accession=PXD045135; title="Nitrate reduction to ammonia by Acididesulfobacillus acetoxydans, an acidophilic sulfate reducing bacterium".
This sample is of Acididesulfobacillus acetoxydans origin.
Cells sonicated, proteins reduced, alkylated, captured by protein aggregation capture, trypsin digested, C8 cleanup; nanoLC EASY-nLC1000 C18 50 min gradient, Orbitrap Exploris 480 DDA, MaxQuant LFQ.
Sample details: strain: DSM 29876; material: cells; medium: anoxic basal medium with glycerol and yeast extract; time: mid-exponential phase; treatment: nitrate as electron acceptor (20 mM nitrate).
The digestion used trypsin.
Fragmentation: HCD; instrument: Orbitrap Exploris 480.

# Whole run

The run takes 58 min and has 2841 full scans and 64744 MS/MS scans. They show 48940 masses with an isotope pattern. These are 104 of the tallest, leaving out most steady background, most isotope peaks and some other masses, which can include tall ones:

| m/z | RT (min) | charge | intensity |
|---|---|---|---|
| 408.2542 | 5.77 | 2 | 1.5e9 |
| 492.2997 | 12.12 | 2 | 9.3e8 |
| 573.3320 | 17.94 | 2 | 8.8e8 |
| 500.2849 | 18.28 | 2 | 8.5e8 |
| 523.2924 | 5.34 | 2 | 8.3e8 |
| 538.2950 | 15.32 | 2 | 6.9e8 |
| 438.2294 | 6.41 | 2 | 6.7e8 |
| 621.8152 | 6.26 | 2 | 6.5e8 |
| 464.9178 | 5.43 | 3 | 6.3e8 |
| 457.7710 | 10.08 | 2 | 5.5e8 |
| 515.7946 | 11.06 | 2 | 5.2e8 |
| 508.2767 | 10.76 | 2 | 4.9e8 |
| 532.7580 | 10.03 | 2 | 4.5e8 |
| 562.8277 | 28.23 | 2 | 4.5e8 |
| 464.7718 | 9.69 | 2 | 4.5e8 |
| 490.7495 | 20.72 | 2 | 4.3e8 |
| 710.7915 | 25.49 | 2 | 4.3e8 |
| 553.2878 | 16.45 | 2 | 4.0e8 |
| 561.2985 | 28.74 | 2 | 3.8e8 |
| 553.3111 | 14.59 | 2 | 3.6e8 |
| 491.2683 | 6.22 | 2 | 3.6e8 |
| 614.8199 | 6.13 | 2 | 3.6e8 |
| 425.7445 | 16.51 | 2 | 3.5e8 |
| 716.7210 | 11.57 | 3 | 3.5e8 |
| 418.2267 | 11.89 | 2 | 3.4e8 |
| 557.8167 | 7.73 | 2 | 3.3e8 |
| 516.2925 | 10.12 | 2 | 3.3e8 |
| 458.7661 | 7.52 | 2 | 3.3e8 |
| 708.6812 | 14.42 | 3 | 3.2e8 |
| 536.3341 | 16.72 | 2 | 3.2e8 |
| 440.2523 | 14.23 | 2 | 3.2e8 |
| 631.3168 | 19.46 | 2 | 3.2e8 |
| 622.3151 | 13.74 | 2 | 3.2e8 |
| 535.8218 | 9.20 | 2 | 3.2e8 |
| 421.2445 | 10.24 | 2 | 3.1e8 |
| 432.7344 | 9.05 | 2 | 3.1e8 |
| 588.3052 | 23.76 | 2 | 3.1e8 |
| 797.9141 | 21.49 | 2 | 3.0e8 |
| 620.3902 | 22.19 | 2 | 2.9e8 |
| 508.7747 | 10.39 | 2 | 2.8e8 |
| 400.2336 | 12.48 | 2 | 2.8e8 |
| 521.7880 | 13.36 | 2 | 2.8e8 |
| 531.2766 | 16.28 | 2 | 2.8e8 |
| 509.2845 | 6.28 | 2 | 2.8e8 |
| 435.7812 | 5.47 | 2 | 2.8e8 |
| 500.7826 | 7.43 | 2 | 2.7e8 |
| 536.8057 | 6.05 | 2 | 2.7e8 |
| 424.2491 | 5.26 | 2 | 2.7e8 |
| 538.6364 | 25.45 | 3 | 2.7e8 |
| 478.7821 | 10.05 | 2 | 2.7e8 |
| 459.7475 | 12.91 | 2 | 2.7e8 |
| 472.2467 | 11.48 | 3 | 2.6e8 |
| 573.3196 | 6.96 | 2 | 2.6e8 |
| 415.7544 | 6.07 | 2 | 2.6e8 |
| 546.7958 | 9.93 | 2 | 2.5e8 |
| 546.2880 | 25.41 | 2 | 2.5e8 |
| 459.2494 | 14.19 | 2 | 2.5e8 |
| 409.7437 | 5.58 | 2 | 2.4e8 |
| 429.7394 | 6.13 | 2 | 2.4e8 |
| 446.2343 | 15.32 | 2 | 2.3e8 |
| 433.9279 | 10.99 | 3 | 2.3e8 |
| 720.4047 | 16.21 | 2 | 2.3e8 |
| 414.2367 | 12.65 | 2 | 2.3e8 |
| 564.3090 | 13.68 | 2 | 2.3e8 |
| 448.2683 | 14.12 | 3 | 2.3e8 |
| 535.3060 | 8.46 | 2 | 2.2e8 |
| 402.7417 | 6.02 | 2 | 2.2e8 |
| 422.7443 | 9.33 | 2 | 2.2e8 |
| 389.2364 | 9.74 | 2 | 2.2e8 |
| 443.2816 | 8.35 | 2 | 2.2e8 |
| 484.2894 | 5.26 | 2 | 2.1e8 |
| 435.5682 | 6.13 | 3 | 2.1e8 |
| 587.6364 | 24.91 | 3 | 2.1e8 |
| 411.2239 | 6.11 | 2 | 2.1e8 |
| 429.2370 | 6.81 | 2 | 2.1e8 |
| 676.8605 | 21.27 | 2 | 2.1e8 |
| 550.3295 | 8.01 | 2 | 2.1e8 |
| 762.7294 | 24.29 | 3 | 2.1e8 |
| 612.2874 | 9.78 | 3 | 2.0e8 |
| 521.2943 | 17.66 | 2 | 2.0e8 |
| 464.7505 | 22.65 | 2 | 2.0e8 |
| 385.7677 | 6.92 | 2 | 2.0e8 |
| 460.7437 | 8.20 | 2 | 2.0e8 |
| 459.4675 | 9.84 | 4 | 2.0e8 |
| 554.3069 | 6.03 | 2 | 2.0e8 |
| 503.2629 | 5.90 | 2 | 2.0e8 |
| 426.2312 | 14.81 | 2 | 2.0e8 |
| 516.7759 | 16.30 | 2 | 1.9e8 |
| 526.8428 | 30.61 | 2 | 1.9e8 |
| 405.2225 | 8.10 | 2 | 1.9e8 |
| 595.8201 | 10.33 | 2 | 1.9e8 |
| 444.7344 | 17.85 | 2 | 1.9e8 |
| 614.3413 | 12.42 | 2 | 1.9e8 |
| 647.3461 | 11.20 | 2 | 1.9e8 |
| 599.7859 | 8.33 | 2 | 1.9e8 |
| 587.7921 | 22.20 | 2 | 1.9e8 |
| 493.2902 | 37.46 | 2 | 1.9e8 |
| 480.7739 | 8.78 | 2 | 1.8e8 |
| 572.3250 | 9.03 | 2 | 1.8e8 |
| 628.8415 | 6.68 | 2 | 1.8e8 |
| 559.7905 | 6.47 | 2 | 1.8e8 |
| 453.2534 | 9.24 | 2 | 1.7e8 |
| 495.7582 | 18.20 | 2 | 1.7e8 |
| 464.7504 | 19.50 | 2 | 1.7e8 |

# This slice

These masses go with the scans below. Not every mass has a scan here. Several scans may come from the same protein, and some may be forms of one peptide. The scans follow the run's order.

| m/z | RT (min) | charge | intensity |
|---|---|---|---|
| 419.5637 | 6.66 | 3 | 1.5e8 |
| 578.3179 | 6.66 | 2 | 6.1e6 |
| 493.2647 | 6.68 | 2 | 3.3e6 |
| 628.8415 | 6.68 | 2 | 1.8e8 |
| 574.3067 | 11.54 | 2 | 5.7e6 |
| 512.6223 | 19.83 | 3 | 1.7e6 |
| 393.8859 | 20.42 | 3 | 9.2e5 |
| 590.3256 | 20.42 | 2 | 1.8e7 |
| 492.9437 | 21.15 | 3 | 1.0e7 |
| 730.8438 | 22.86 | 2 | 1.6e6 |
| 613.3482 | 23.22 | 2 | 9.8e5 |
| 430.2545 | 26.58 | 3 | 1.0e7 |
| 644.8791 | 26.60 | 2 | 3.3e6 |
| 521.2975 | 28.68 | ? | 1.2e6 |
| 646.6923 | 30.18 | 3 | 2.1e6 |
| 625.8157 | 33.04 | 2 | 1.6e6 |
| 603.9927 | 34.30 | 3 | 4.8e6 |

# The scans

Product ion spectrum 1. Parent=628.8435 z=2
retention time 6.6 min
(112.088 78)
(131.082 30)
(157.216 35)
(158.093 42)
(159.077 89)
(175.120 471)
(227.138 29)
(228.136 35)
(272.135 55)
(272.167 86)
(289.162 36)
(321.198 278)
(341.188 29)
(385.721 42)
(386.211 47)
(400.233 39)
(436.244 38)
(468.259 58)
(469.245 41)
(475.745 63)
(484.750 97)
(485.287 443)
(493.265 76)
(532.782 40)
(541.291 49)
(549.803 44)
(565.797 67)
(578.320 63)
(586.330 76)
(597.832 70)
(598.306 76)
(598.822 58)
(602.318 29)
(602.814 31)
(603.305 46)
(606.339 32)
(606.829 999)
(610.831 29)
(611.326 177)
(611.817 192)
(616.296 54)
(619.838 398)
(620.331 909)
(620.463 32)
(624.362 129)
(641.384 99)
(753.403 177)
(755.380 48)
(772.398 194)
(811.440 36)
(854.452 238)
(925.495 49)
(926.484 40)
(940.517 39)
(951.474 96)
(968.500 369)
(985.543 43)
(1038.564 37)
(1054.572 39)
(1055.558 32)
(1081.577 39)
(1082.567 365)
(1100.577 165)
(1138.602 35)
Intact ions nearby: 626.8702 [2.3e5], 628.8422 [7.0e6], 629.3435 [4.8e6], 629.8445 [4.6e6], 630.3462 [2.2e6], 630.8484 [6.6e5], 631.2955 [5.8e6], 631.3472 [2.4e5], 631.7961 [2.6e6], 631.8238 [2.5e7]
Candidate: TGLNTERPVNR, probability 99%
Protein: Methylenetetrahydrofolate reductase (DEACI_0514, A0A8S0X389)
What each peak is:
175.120	y1
289.162	y2
485.287	y4
641.384	y5
321.198	y5²⁺
385.721	y6²⁺
436.244	y7²⁺
493.265	y8²⁺
549.803	y9²⁺
578.320	y10²⁺
159.077	b2
616.296	b6
772.398	b7
1082.567	b10
158.093	y1-NH3
272.135	y2-NH3
468.259	y4-NH3
624.362	y5-NH3
753.403	y6-NH3
854.452	y7-NH3
484.750	y8-NH3²⁺
1081.577	y9-NH3
541.291	y9-NH3²⁺
1138.602	y10-NH3
469.245	b5-H2O
755.380	b7-NH3
532.782	b10-H2O²⁺
131.082	a2
1054.572	a10
619.838	precursor-H2O²⁺
620.331	precursor-NH3²⁺
228.136	LN internal
112.088	R-NH3 immonium

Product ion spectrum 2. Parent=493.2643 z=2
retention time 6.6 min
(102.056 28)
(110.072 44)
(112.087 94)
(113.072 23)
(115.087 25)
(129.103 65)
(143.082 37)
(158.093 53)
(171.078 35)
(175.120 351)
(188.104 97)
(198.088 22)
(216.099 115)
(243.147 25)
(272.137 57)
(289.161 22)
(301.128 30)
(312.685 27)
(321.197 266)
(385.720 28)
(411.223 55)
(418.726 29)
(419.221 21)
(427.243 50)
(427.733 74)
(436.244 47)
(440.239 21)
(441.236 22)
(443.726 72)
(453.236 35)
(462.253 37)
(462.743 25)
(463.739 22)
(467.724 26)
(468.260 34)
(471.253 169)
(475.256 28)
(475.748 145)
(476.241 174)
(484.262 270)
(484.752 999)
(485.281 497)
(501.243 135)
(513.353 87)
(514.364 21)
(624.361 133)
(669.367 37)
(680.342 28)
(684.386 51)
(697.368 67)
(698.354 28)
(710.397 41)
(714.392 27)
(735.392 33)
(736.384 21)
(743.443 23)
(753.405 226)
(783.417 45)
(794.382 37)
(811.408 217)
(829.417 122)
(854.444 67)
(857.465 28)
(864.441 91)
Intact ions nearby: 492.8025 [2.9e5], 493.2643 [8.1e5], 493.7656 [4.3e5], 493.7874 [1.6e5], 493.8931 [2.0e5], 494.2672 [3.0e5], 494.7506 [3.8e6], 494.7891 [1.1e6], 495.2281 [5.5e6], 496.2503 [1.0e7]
Against scan 1, this peptide measures about 271.16 Da lighter. The two peak together, so the shorter may have broken off the longer in the ion source. The peaks in common include that scan's y1, y2, y4, y5²⁺, y6²⁺ and y7²⁺. Shifted by that mass: that scan's b7 to 501.243 (b4 here), b10 to 811.408 (b7 here).
Candidate: NTERPVNR, probability 99%
Protein: Methylenetetrahydrofolate reductase (DEACI_0514, A0A8S0X389)
What each peak is:
175.120	y1
289.161	y2
485.281	y4
243.147	y4²⁺
321.197	y5²⁺
385.720	y6²⁺
436.244	y7²⁺
216.099	b2
501.243	b4
697.368	b6
811.408	b7
158.093	y1-NH3
272.137	y2-NH3
468.260	y4-NH3
624.361	y5-NH3
312.685	y5-NH3²⁺
753.405	y6-NH3
854.444	y7-NH3
427.733	y7-NH3²⁺
198.088	b2-H2O
680.342	b6-NH3
794.382	b7-NH3
188.104	a2
669.367	a6
783.417	a7
484.262	precursor-H2O²⁺
484.752	precursor-NH3²⁺
102.056	E immonium
112.087	R-NH3 immonium

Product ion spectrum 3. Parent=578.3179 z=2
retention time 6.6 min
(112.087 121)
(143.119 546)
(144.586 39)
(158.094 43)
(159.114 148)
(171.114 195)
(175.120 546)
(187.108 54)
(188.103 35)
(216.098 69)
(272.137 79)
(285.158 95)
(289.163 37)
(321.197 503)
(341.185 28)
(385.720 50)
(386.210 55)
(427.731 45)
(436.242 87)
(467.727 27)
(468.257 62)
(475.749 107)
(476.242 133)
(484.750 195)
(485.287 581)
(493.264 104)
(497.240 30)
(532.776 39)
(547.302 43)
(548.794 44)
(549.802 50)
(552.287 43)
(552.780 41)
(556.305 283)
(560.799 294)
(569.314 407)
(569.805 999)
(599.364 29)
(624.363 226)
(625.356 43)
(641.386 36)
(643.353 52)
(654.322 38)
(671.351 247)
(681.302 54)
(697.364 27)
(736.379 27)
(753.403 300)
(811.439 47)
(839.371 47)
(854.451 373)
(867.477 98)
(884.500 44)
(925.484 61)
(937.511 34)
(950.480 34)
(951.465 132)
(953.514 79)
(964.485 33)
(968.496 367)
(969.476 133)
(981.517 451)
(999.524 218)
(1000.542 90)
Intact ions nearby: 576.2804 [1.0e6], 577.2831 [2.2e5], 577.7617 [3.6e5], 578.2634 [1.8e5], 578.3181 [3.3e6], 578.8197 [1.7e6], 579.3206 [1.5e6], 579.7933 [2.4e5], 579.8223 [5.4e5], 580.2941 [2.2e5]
Against scan 1, the neutral mass is about 101.05 Da lighter. The two peak together, so the shorter may have broken off the longer in the ion source. Shared peaks include that scan's y2, y4, y5, y5²⁺, y6²⁺, y7²⁺, y8²⁺ and y9²⁺. Shifted by that mass: that scan's b7 to 671.351 (b6 here), b10 to 981.517 (b9 here).
Candidate: GLNTERPVNR, probability 99%
Protein: Methylenetetrahydrofolate reductase (DEACI_0514, A0A8S0X389)
What each peak is:
175.120	y1
289.163	y2
485.287	y4
641.386	y5
321.197	y5²⁺
385.720	y6²⁺
436.242	y7²⁺
493.264	y8²⁺
549.802	y9²⁺
171.114	b2
285.158	b3
386.210	b4
671.351	b6
867.477	b8
981.517	b9
158.094	y1-NH3
272.137	y2-NH3
468.257	y4-NH3
624.363	y5-NH3
753.403	y6-NH3
854.451	y7-NH3
427.731	y7-NH3²⁺
968.496	y8-NH3
484.750	y8-NH3²⁺
497.240	b5-H2O
654.322	b6-NH3
964.485	b9-NH3
143.119	a2
643.353	a6
569.314	precursor-H2O²⁺
569.805	precursor-NH3²⁺
188.103	NT-CO internal
216.098	NT internal
112.087	R-NH3 immonium

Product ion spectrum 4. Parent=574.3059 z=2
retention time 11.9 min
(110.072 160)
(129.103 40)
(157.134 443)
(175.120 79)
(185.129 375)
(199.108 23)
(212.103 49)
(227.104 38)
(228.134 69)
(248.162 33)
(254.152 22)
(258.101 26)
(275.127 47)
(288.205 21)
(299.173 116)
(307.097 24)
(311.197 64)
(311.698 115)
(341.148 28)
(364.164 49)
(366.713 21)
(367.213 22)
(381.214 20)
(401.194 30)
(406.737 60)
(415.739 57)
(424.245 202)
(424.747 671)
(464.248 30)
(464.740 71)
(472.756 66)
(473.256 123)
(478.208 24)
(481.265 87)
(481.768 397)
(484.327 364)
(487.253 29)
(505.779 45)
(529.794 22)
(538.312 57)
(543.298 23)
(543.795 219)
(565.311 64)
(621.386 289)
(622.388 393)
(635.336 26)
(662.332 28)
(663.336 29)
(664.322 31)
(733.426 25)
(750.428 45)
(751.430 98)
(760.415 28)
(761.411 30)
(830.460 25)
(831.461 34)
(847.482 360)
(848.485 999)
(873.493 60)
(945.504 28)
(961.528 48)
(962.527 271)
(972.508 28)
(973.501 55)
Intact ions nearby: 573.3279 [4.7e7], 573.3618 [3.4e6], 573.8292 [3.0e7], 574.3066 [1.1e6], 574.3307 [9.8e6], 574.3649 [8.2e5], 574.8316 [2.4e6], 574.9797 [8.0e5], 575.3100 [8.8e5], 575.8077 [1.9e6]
Candidate: HHFIEHVTK, probability 65%; alternatively other, probability 35%
Protein: Methylenetetrahydrofolate reductase (DEACI_0514, A0A8S0X389), if the peptide is right
What each peak is:
248.162	y2
873.493	y7
505.779	y8²⁺
275.127	b2
664.322	b5
401.194	b6²⁺
129.103	y1-H2O
565.311	precursor-H2O²⁺
110.072	H immonium
Probable second peptide in the scan: ALNPEHPVLR, charge 2, m/z 573.33; its peaks: y1 175.120, b2 185.129, y2 288.205, b3 299.173, y4 484.327, y5 621.386, b6 662.332, y6 750.428, y7 847.482, y8 961.528

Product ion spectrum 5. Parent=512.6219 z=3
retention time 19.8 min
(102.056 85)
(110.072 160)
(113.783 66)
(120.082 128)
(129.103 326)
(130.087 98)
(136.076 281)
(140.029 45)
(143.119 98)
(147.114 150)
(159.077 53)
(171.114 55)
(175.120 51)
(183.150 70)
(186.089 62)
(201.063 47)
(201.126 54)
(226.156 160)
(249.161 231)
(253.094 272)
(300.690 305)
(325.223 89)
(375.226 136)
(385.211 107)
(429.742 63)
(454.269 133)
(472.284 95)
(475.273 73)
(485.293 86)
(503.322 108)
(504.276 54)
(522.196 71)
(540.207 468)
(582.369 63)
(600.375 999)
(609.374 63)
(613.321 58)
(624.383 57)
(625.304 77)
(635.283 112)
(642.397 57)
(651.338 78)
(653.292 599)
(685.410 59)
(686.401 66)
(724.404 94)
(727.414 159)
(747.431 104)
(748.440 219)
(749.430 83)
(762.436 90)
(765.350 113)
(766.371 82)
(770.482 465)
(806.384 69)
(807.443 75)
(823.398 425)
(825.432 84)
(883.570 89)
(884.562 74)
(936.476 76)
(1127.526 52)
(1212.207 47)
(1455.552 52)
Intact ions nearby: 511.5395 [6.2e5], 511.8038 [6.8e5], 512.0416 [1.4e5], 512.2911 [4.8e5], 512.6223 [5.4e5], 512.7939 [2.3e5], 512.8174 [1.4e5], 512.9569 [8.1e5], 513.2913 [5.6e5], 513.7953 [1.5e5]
Candidate: DHSAELLGIPKVEK, probability 99%
Protein: Methylenetetrahydrofolate reductase (DEACI_0514, A0A8S0X389)
What each peak is:
147.114	y1
375.226	y3
503.322	y4
600.375	y5
300.690	y5²⁺
770.482	y7
883.570	y8
253.094	b2
540.207	b5
653.292	b6
766.371	b7
823.398	b8
936.476	b9
129.103	y1-H2O
130.087	y1-NH3
582.369	y5-H2O
522.196	b5-H2O
635.283	b6-H2O
143.119	LG-CO internal
159.077	SA internal
171.114	LG internal
226.156	PK internal
325.223	PKV internal
454.269	PKVE internal
102.056	E immonium
110.072	H immonium

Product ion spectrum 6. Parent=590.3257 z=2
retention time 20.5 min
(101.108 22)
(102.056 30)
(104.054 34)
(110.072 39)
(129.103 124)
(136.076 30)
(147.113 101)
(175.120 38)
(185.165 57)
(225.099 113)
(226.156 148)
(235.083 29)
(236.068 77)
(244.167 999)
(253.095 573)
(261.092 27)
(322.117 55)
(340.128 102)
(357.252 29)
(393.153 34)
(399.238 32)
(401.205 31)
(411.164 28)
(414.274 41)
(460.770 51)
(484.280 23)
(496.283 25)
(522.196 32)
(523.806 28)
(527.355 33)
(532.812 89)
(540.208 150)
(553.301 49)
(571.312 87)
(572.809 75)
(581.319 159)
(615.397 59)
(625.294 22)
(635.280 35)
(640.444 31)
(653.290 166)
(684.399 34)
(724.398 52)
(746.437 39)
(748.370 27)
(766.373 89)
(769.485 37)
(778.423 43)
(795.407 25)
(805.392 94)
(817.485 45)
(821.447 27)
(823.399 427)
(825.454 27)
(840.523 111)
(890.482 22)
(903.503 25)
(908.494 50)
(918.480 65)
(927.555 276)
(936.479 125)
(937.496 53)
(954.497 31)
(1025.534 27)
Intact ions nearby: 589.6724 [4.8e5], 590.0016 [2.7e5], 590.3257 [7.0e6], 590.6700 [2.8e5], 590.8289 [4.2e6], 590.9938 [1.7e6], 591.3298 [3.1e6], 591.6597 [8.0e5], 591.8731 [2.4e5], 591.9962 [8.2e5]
Compared with scan 5, the neutral mass is about 356.21 Da lighter. Recurring here: scan 5's b2, b5, b6, b7, b8, b9 and y1. Shifted by that mass: that scan's y5 to 244.167 (y2 here), y7 to 414.274 (y4 here), y8 to 527.355 (y5 here).
Candidate: DHSAELLGIPK, probability 99%
Protein: Methylenetetrahydrofolate reductase (DEACI_0514, A0A8S0X389)
What each peak is:
147.113	y1
244.167	y2
357.252	y3
414.274	y4
527.355	y5
640.444	y6
769.485	y7
840.523	y8
927.555	y9
532.812	y10²⁺
253.095	b2
340.128	b3
411.164	b4
540.208	b5
653.290	b6
766.373	b7
823.399	b8
936.479	b9
129.103	y1-H2O
226.156	y2-H2O
523.806	y10-H2O²⁺
235.083	b2-H2O
322.117	b3-H2O
393.153	b4-H2O
522.196	b5-H2O
635.280	b6-H2O
748.370	b7-H2O
805.392	b8-H2O
918.480	b9-H2O
225.099	a2
625.294	a6
795.407	a8
908.494	a9
581.319	precursor-H2O²⁺
401.205	SAEL internal
101.108	K immonium
102.056	E immonium
110.072	H immonium
Probable second peptide in the scan: RIEPLDTEAMAQIRK, charge 3, m/z 590.99; its peaks: b3 399.238, y5 615.397, b6 724.398, y6 746.437, b7 825.454, b8 954.497, b9 1025.534

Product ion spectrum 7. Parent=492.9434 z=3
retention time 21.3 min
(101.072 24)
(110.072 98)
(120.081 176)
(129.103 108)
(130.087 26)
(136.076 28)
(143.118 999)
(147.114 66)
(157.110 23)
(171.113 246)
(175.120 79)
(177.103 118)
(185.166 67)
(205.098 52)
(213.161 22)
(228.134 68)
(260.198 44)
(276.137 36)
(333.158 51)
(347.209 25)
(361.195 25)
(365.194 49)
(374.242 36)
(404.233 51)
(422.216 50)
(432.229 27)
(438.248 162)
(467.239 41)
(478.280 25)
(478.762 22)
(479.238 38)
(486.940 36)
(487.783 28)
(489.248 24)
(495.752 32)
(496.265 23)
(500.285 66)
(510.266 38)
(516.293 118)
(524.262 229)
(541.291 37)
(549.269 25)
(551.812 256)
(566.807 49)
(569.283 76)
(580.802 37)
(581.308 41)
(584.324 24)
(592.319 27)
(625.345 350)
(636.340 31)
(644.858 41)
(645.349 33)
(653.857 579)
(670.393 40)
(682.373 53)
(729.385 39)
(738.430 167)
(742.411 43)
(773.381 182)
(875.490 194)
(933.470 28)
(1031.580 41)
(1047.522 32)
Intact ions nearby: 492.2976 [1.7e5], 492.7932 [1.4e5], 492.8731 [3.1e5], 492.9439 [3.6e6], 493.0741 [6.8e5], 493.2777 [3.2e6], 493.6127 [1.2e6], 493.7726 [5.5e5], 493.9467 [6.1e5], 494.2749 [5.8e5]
Candidate: GLGFAGVHIGGHNIK, probability 99%
Protein: Methylenetetrahydrofolate reductase (DEACI_0514, A0A8S0X389)
What each peak is:
147.114	y1
260.198	y2
374.242	y3
625.345	y6
738.430	y7
875.490	y8
438.248	y8²⁺
487.783	y9²⁺
1031.580	y10
516.293	y10²⁺
551.812	y11²⁺
653.857	y13²⁺
171.113	b2
228.134	b3
129.103	y1-H2O
130.087	y1-NH3
645.349	y13-NH3²⁺
584.324	b7-H2O
361.195	b8-H2O²⁺
143.118	a2
486.940	precursor-H2O³⁺
177.103	GF-CO internal
205.098	GF internal
276.137	GFA internal
333.158	GFAG internal
365.194	HNI internal
422.216	GHNI internal
110.072	H immonium
120.081	F immonium

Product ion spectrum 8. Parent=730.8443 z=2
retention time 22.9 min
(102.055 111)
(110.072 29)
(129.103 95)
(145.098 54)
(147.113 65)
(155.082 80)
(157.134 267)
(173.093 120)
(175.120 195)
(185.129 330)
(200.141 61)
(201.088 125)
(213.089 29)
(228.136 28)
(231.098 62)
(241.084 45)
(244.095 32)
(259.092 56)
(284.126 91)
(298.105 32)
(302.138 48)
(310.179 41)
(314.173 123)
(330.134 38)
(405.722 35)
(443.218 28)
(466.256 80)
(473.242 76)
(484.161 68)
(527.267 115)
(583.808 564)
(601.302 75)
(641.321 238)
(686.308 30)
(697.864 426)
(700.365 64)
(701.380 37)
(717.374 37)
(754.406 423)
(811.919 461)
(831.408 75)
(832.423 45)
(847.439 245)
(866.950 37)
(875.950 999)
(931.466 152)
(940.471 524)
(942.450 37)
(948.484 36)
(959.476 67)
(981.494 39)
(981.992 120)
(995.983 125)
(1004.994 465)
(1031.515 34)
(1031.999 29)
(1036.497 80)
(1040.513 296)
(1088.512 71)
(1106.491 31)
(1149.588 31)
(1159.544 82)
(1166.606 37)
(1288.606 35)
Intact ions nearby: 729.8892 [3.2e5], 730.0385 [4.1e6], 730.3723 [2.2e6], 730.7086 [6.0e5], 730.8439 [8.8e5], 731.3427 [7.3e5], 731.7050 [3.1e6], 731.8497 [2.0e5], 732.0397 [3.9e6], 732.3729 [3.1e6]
Candidate: ATEAEQMVQYYK, probability 90%
Protein: Methylenetetrahydrofolate reductase (DEACI_0514, A0A8S0X389)
What each peak is:
147.113	y1
310.179	y2
473.242	y3
601.302	y4
700.365	y5
831.408	y6
959.476	y7
1088.512	y8
1159.544	y9
1288.606	y10
173.093	b2
302.138	b3
129.103	y1-H2O
942.450	y7-NH3
686.308	y11-H2O²⁺
155.082	b2-H2O
284.126	b3-H2O
145.098	a2
102.055	E immonium
Probable second peptide in the scan: LAEEGADILDIGGESTRPGHR, charge 3, m/z 731.70; its peaks: y1 175.120, b2 185.129, b3 314.173, b4 443.218, y4 466.256, y11 1166.606

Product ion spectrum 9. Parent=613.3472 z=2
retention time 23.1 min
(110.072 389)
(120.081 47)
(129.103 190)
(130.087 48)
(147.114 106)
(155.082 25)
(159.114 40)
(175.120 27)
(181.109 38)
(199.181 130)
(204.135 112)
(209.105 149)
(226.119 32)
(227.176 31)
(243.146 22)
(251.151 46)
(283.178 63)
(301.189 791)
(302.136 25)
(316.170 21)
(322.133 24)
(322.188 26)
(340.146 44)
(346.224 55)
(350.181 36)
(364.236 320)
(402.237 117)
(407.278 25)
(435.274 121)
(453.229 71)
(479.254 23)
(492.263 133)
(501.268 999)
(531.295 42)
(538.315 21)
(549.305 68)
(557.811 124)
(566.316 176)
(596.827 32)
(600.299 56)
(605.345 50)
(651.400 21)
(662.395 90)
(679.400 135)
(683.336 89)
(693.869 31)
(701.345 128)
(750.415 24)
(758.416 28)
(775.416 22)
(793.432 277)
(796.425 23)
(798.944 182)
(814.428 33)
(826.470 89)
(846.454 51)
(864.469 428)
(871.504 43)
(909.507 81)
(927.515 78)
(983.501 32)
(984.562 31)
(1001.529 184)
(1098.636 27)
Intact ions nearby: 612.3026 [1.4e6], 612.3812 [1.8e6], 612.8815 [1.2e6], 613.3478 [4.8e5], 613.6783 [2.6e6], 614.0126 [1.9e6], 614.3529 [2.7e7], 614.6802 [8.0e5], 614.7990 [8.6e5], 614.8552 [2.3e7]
Candidate: no reliable match

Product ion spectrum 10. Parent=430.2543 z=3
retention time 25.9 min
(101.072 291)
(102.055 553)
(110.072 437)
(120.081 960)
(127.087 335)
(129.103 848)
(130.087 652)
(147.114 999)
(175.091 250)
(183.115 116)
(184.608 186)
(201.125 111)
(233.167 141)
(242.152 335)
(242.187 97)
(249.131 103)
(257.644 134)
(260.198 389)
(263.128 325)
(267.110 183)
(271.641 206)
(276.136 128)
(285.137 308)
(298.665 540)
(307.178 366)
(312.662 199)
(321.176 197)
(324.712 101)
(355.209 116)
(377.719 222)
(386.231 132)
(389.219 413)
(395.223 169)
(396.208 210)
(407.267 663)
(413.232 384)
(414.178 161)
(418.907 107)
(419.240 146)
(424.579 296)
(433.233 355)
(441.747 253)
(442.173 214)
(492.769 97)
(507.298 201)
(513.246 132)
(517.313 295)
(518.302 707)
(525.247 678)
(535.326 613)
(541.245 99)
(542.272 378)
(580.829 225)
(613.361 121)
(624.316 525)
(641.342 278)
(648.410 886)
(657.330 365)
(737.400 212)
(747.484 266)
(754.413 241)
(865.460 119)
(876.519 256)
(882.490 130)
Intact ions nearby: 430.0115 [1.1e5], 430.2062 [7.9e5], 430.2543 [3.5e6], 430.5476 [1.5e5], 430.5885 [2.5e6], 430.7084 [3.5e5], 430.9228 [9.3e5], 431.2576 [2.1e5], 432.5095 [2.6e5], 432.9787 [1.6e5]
Candidate: KFHEVLQFLK, probability 99%
Protein: Methylenetetrahydrofolate reductase (DEACI_0514, A0A8S0X389)
What each peak is:
147.114	y1
260.198	y2
407.267	y3
535.326	y4
648.410	y5
324.712	y5²⁺
747.484	y6
876.519	y7
507.298	y8²⁺
580.829	y9²⁺
413.232	b3
542.272	b4
271.641	b4²⁺
641.342	b5
321.176	b5²⁺
377.719	b6²⁺
882.490	b7
441.747	b7²⁺
129.103	y1-H2O
130.087	y1-NH3
242.187	y2-H2O
517.313	y4-H2O
518.302	y4-NH3
395.223	b3-H2O
396.208	b3-NH3
525.247	b4-NH3
263.128	b4-NH3²⁺
624.316	b5-NH3
312.662	b5-NH3²⁺
737.400	b6-NH3
865.460	b7-NH3
433.233	b7-NH3²⁺
424.579	precursor-NH3³⁺
242.152	LQ internal
267.110	HE internal
276.136	QF internal
285.137	FH internal
389.219	LQF internal
414.178	FHE internal
513.246	FHEV internal
101.072	Q immonium
102.055	E immonium
110.072	H immonium
120.081	F immonium

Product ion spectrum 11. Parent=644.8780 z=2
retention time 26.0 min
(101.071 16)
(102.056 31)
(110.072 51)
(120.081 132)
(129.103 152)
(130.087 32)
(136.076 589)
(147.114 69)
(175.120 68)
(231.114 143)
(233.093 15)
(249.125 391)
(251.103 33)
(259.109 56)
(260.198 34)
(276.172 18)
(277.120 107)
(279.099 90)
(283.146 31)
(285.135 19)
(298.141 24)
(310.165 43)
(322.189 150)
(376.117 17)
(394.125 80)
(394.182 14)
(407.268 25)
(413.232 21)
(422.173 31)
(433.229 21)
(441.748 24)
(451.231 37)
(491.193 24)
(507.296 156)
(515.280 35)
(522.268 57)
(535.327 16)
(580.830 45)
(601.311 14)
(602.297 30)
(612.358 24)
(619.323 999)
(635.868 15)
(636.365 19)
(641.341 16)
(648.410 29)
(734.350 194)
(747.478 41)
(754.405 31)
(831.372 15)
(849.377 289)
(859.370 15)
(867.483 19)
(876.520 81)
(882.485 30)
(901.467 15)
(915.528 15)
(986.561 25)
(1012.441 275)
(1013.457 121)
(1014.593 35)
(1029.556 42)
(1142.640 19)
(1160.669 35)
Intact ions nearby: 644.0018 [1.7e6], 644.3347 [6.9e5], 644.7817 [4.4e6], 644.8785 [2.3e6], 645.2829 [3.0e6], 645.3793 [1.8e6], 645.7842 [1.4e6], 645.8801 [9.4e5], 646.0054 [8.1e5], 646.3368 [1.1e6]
Same neutral mass as scan 10, in a different charge state and at about the same time. The peaks in common include scan 10's y2, y3, y4, y5, y6, y7, y8²⁺ and y9²⁺.
Candidate: KFHEVLQFLK, probability 99%
Protein: Methylenetetrahydrofolate reductase (DEACI_0514, A0A8S0X389)
What each peak is:
147.114	y1
260.198	y2
407.268	y3
535.327	y4
648.410	y5
747.478	y6
876.520	y7
507.296	y8²⁺
580.830	y9²⁺
276.172	b2
413.232	b3
641.341	b5
882.485	b7
441.748	b7²⁺
1029.556	b8
515.280	b8²⁺
1142.640	b9
129.103	y1-H2O
130.087	y1-NH3
433.229	b7-NH3²⁺
635.868	precursor-H2O²⁺
636.365	precursor-NH3²⁺
101.071	Q immonium
102.056	E immonium
110.072	H immonium
120.081	F immonium
Probable second peptide in the scan: EFYDDPAEFR, charge 2, m/z 644.78; its peaks: y1 175.120, b2 277.120, y2 322.189, y3 451.231, y4 522.268, y5 619.323, y6 734.350, y7 849.377, y8 1012.441

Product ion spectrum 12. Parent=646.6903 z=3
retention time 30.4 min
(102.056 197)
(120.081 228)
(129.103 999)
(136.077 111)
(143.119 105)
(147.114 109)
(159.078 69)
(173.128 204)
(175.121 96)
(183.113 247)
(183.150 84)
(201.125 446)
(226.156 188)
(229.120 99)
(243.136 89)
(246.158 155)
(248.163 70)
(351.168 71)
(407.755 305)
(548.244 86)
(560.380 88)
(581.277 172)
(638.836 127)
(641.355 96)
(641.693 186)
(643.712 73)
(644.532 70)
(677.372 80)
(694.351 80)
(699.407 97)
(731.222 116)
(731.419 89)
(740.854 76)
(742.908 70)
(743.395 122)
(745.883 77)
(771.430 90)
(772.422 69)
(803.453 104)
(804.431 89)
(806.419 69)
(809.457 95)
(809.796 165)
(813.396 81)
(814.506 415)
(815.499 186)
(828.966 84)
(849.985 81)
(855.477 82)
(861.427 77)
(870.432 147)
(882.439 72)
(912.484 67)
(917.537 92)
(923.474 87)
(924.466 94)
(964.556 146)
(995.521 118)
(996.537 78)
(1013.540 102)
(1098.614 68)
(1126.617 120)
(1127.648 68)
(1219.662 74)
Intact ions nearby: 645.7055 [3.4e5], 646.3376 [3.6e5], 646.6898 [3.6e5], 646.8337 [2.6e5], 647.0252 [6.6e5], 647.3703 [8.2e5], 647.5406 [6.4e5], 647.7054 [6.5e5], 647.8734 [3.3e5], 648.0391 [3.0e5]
Candidate: KIASGAQFIVTQLGYDAR, probability 90%
Protein: Methylenetetrahydrofolate reductase (DEACI_0514, A0A8S0X389)
What each peak is:
175.121	y1
246.158	y2
581.277	y5
694.351	y6
923.474	y8
803.453	b8
804.431	y15-H2O²⁺
699.407	b14-NH3²⁺
120.081	F immonium
136.077	Y immonium

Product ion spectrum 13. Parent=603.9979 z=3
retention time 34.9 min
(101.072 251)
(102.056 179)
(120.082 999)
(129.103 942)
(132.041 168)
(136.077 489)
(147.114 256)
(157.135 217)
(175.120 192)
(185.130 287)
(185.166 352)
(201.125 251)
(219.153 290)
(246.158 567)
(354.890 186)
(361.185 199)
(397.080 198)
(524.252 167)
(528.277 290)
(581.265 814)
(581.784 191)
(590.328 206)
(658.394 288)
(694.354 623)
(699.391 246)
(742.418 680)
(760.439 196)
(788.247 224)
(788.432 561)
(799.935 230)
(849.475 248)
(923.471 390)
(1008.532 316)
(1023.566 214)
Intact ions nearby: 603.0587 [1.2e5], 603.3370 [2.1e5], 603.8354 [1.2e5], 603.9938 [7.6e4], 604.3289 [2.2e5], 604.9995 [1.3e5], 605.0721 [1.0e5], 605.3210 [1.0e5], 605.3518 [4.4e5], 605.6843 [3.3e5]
Relative to scan 12, this peptide measures about 128.08 Da lighter. The peaks in common include scan 12's y1, y2, y5, y6 and y8.
Candidate: IASGAQFIVTQLGYDAR, probability 90%
Protein: Methylenetetrahydrofolate reductase (DEACI_0514, A0A8S0X389)
What each peak is:
175.120	y1
246.158	y2
361.185	y3
524.252	y4
581.265	y5
694.354	y6
923.471	y8
185.130	b2
528.277	b6
788.432	b8
157.135	a2
760.439	a8
201.125	VT internal
101.072	Q immonium
120.082	F immonium
136.077	Y immonium

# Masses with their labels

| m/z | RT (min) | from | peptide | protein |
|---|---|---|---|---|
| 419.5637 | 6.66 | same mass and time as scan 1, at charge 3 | TGLNTERPVNR | Methylenetetrahydrofolate reductase (A0A8S0X389) |
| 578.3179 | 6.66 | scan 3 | GLNTERPVNR | Methylenetetrahydrofolate reductase (A0A8S0X389) |
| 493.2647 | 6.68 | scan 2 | NTERPVNR | Methylenetetrahydrofolate reductase (A0A8S0X389) |
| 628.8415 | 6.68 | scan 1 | TGLNTERPVNR | Methylenetetrahydrofolate reductase (A0A8S0X389) |
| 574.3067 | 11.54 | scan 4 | HHFIEHVTK (uncertain) | Methylenetetrahydrofolate reductase (A0A8S0X389), if the peptide is right |
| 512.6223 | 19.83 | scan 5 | DHSAELLGIPKVEK | Methylenetetrahydrofolate reductase (A0A8S0X389) |
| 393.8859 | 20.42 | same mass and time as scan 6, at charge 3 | DHSAELLGIPK | Methylenetetrahydrofolate reductase (A0A8S0X389) |
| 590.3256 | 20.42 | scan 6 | DHSAELLGIPK | Methylenetetrahydrofolate reductase (A0A8S0X389) |
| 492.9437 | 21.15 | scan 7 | GLGFAGVHIGGHNIK | Methylenetetrahydrofolate reductase (A0A8S0X389) |
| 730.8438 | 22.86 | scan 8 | ATEAEQMVQYYK | Methylenetetrahydrofolate reductase (A0A8S0X389) |
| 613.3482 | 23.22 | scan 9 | not assigned | - |
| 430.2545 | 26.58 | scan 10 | KFHEVLQFLK | Methylenetetrahydrofolate reductase (A0A8S0X389) |
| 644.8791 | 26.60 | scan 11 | KFHEVLQFLK | Methylenetetrahydrofolate reductase (A0A8S0X389) |
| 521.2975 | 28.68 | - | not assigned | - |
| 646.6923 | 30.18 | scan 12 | KIASGAQFIVTQLGYDAR | Methylenetetrahydrofolate reductase (A0A8S0X389) |
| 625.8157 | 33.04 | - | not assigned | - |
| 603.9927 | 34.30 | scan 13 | IASGAQFIVTQLGYDAR | Methylenetetrahydrofolate reductase (A0A8S0X389) |

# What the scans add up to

- Scans 1, 2, 3, 5, 6, 7, 8, 10, 11, 12 and 13: 10 peptides of Methylenetetrahydrofolate reductase (DEACI_0514, A0A8S0X389). These scans cover residues 173-184, 188-215, 283-297, 339-349 and 499-512 of its 517 residues. Scan 4 may belong here too.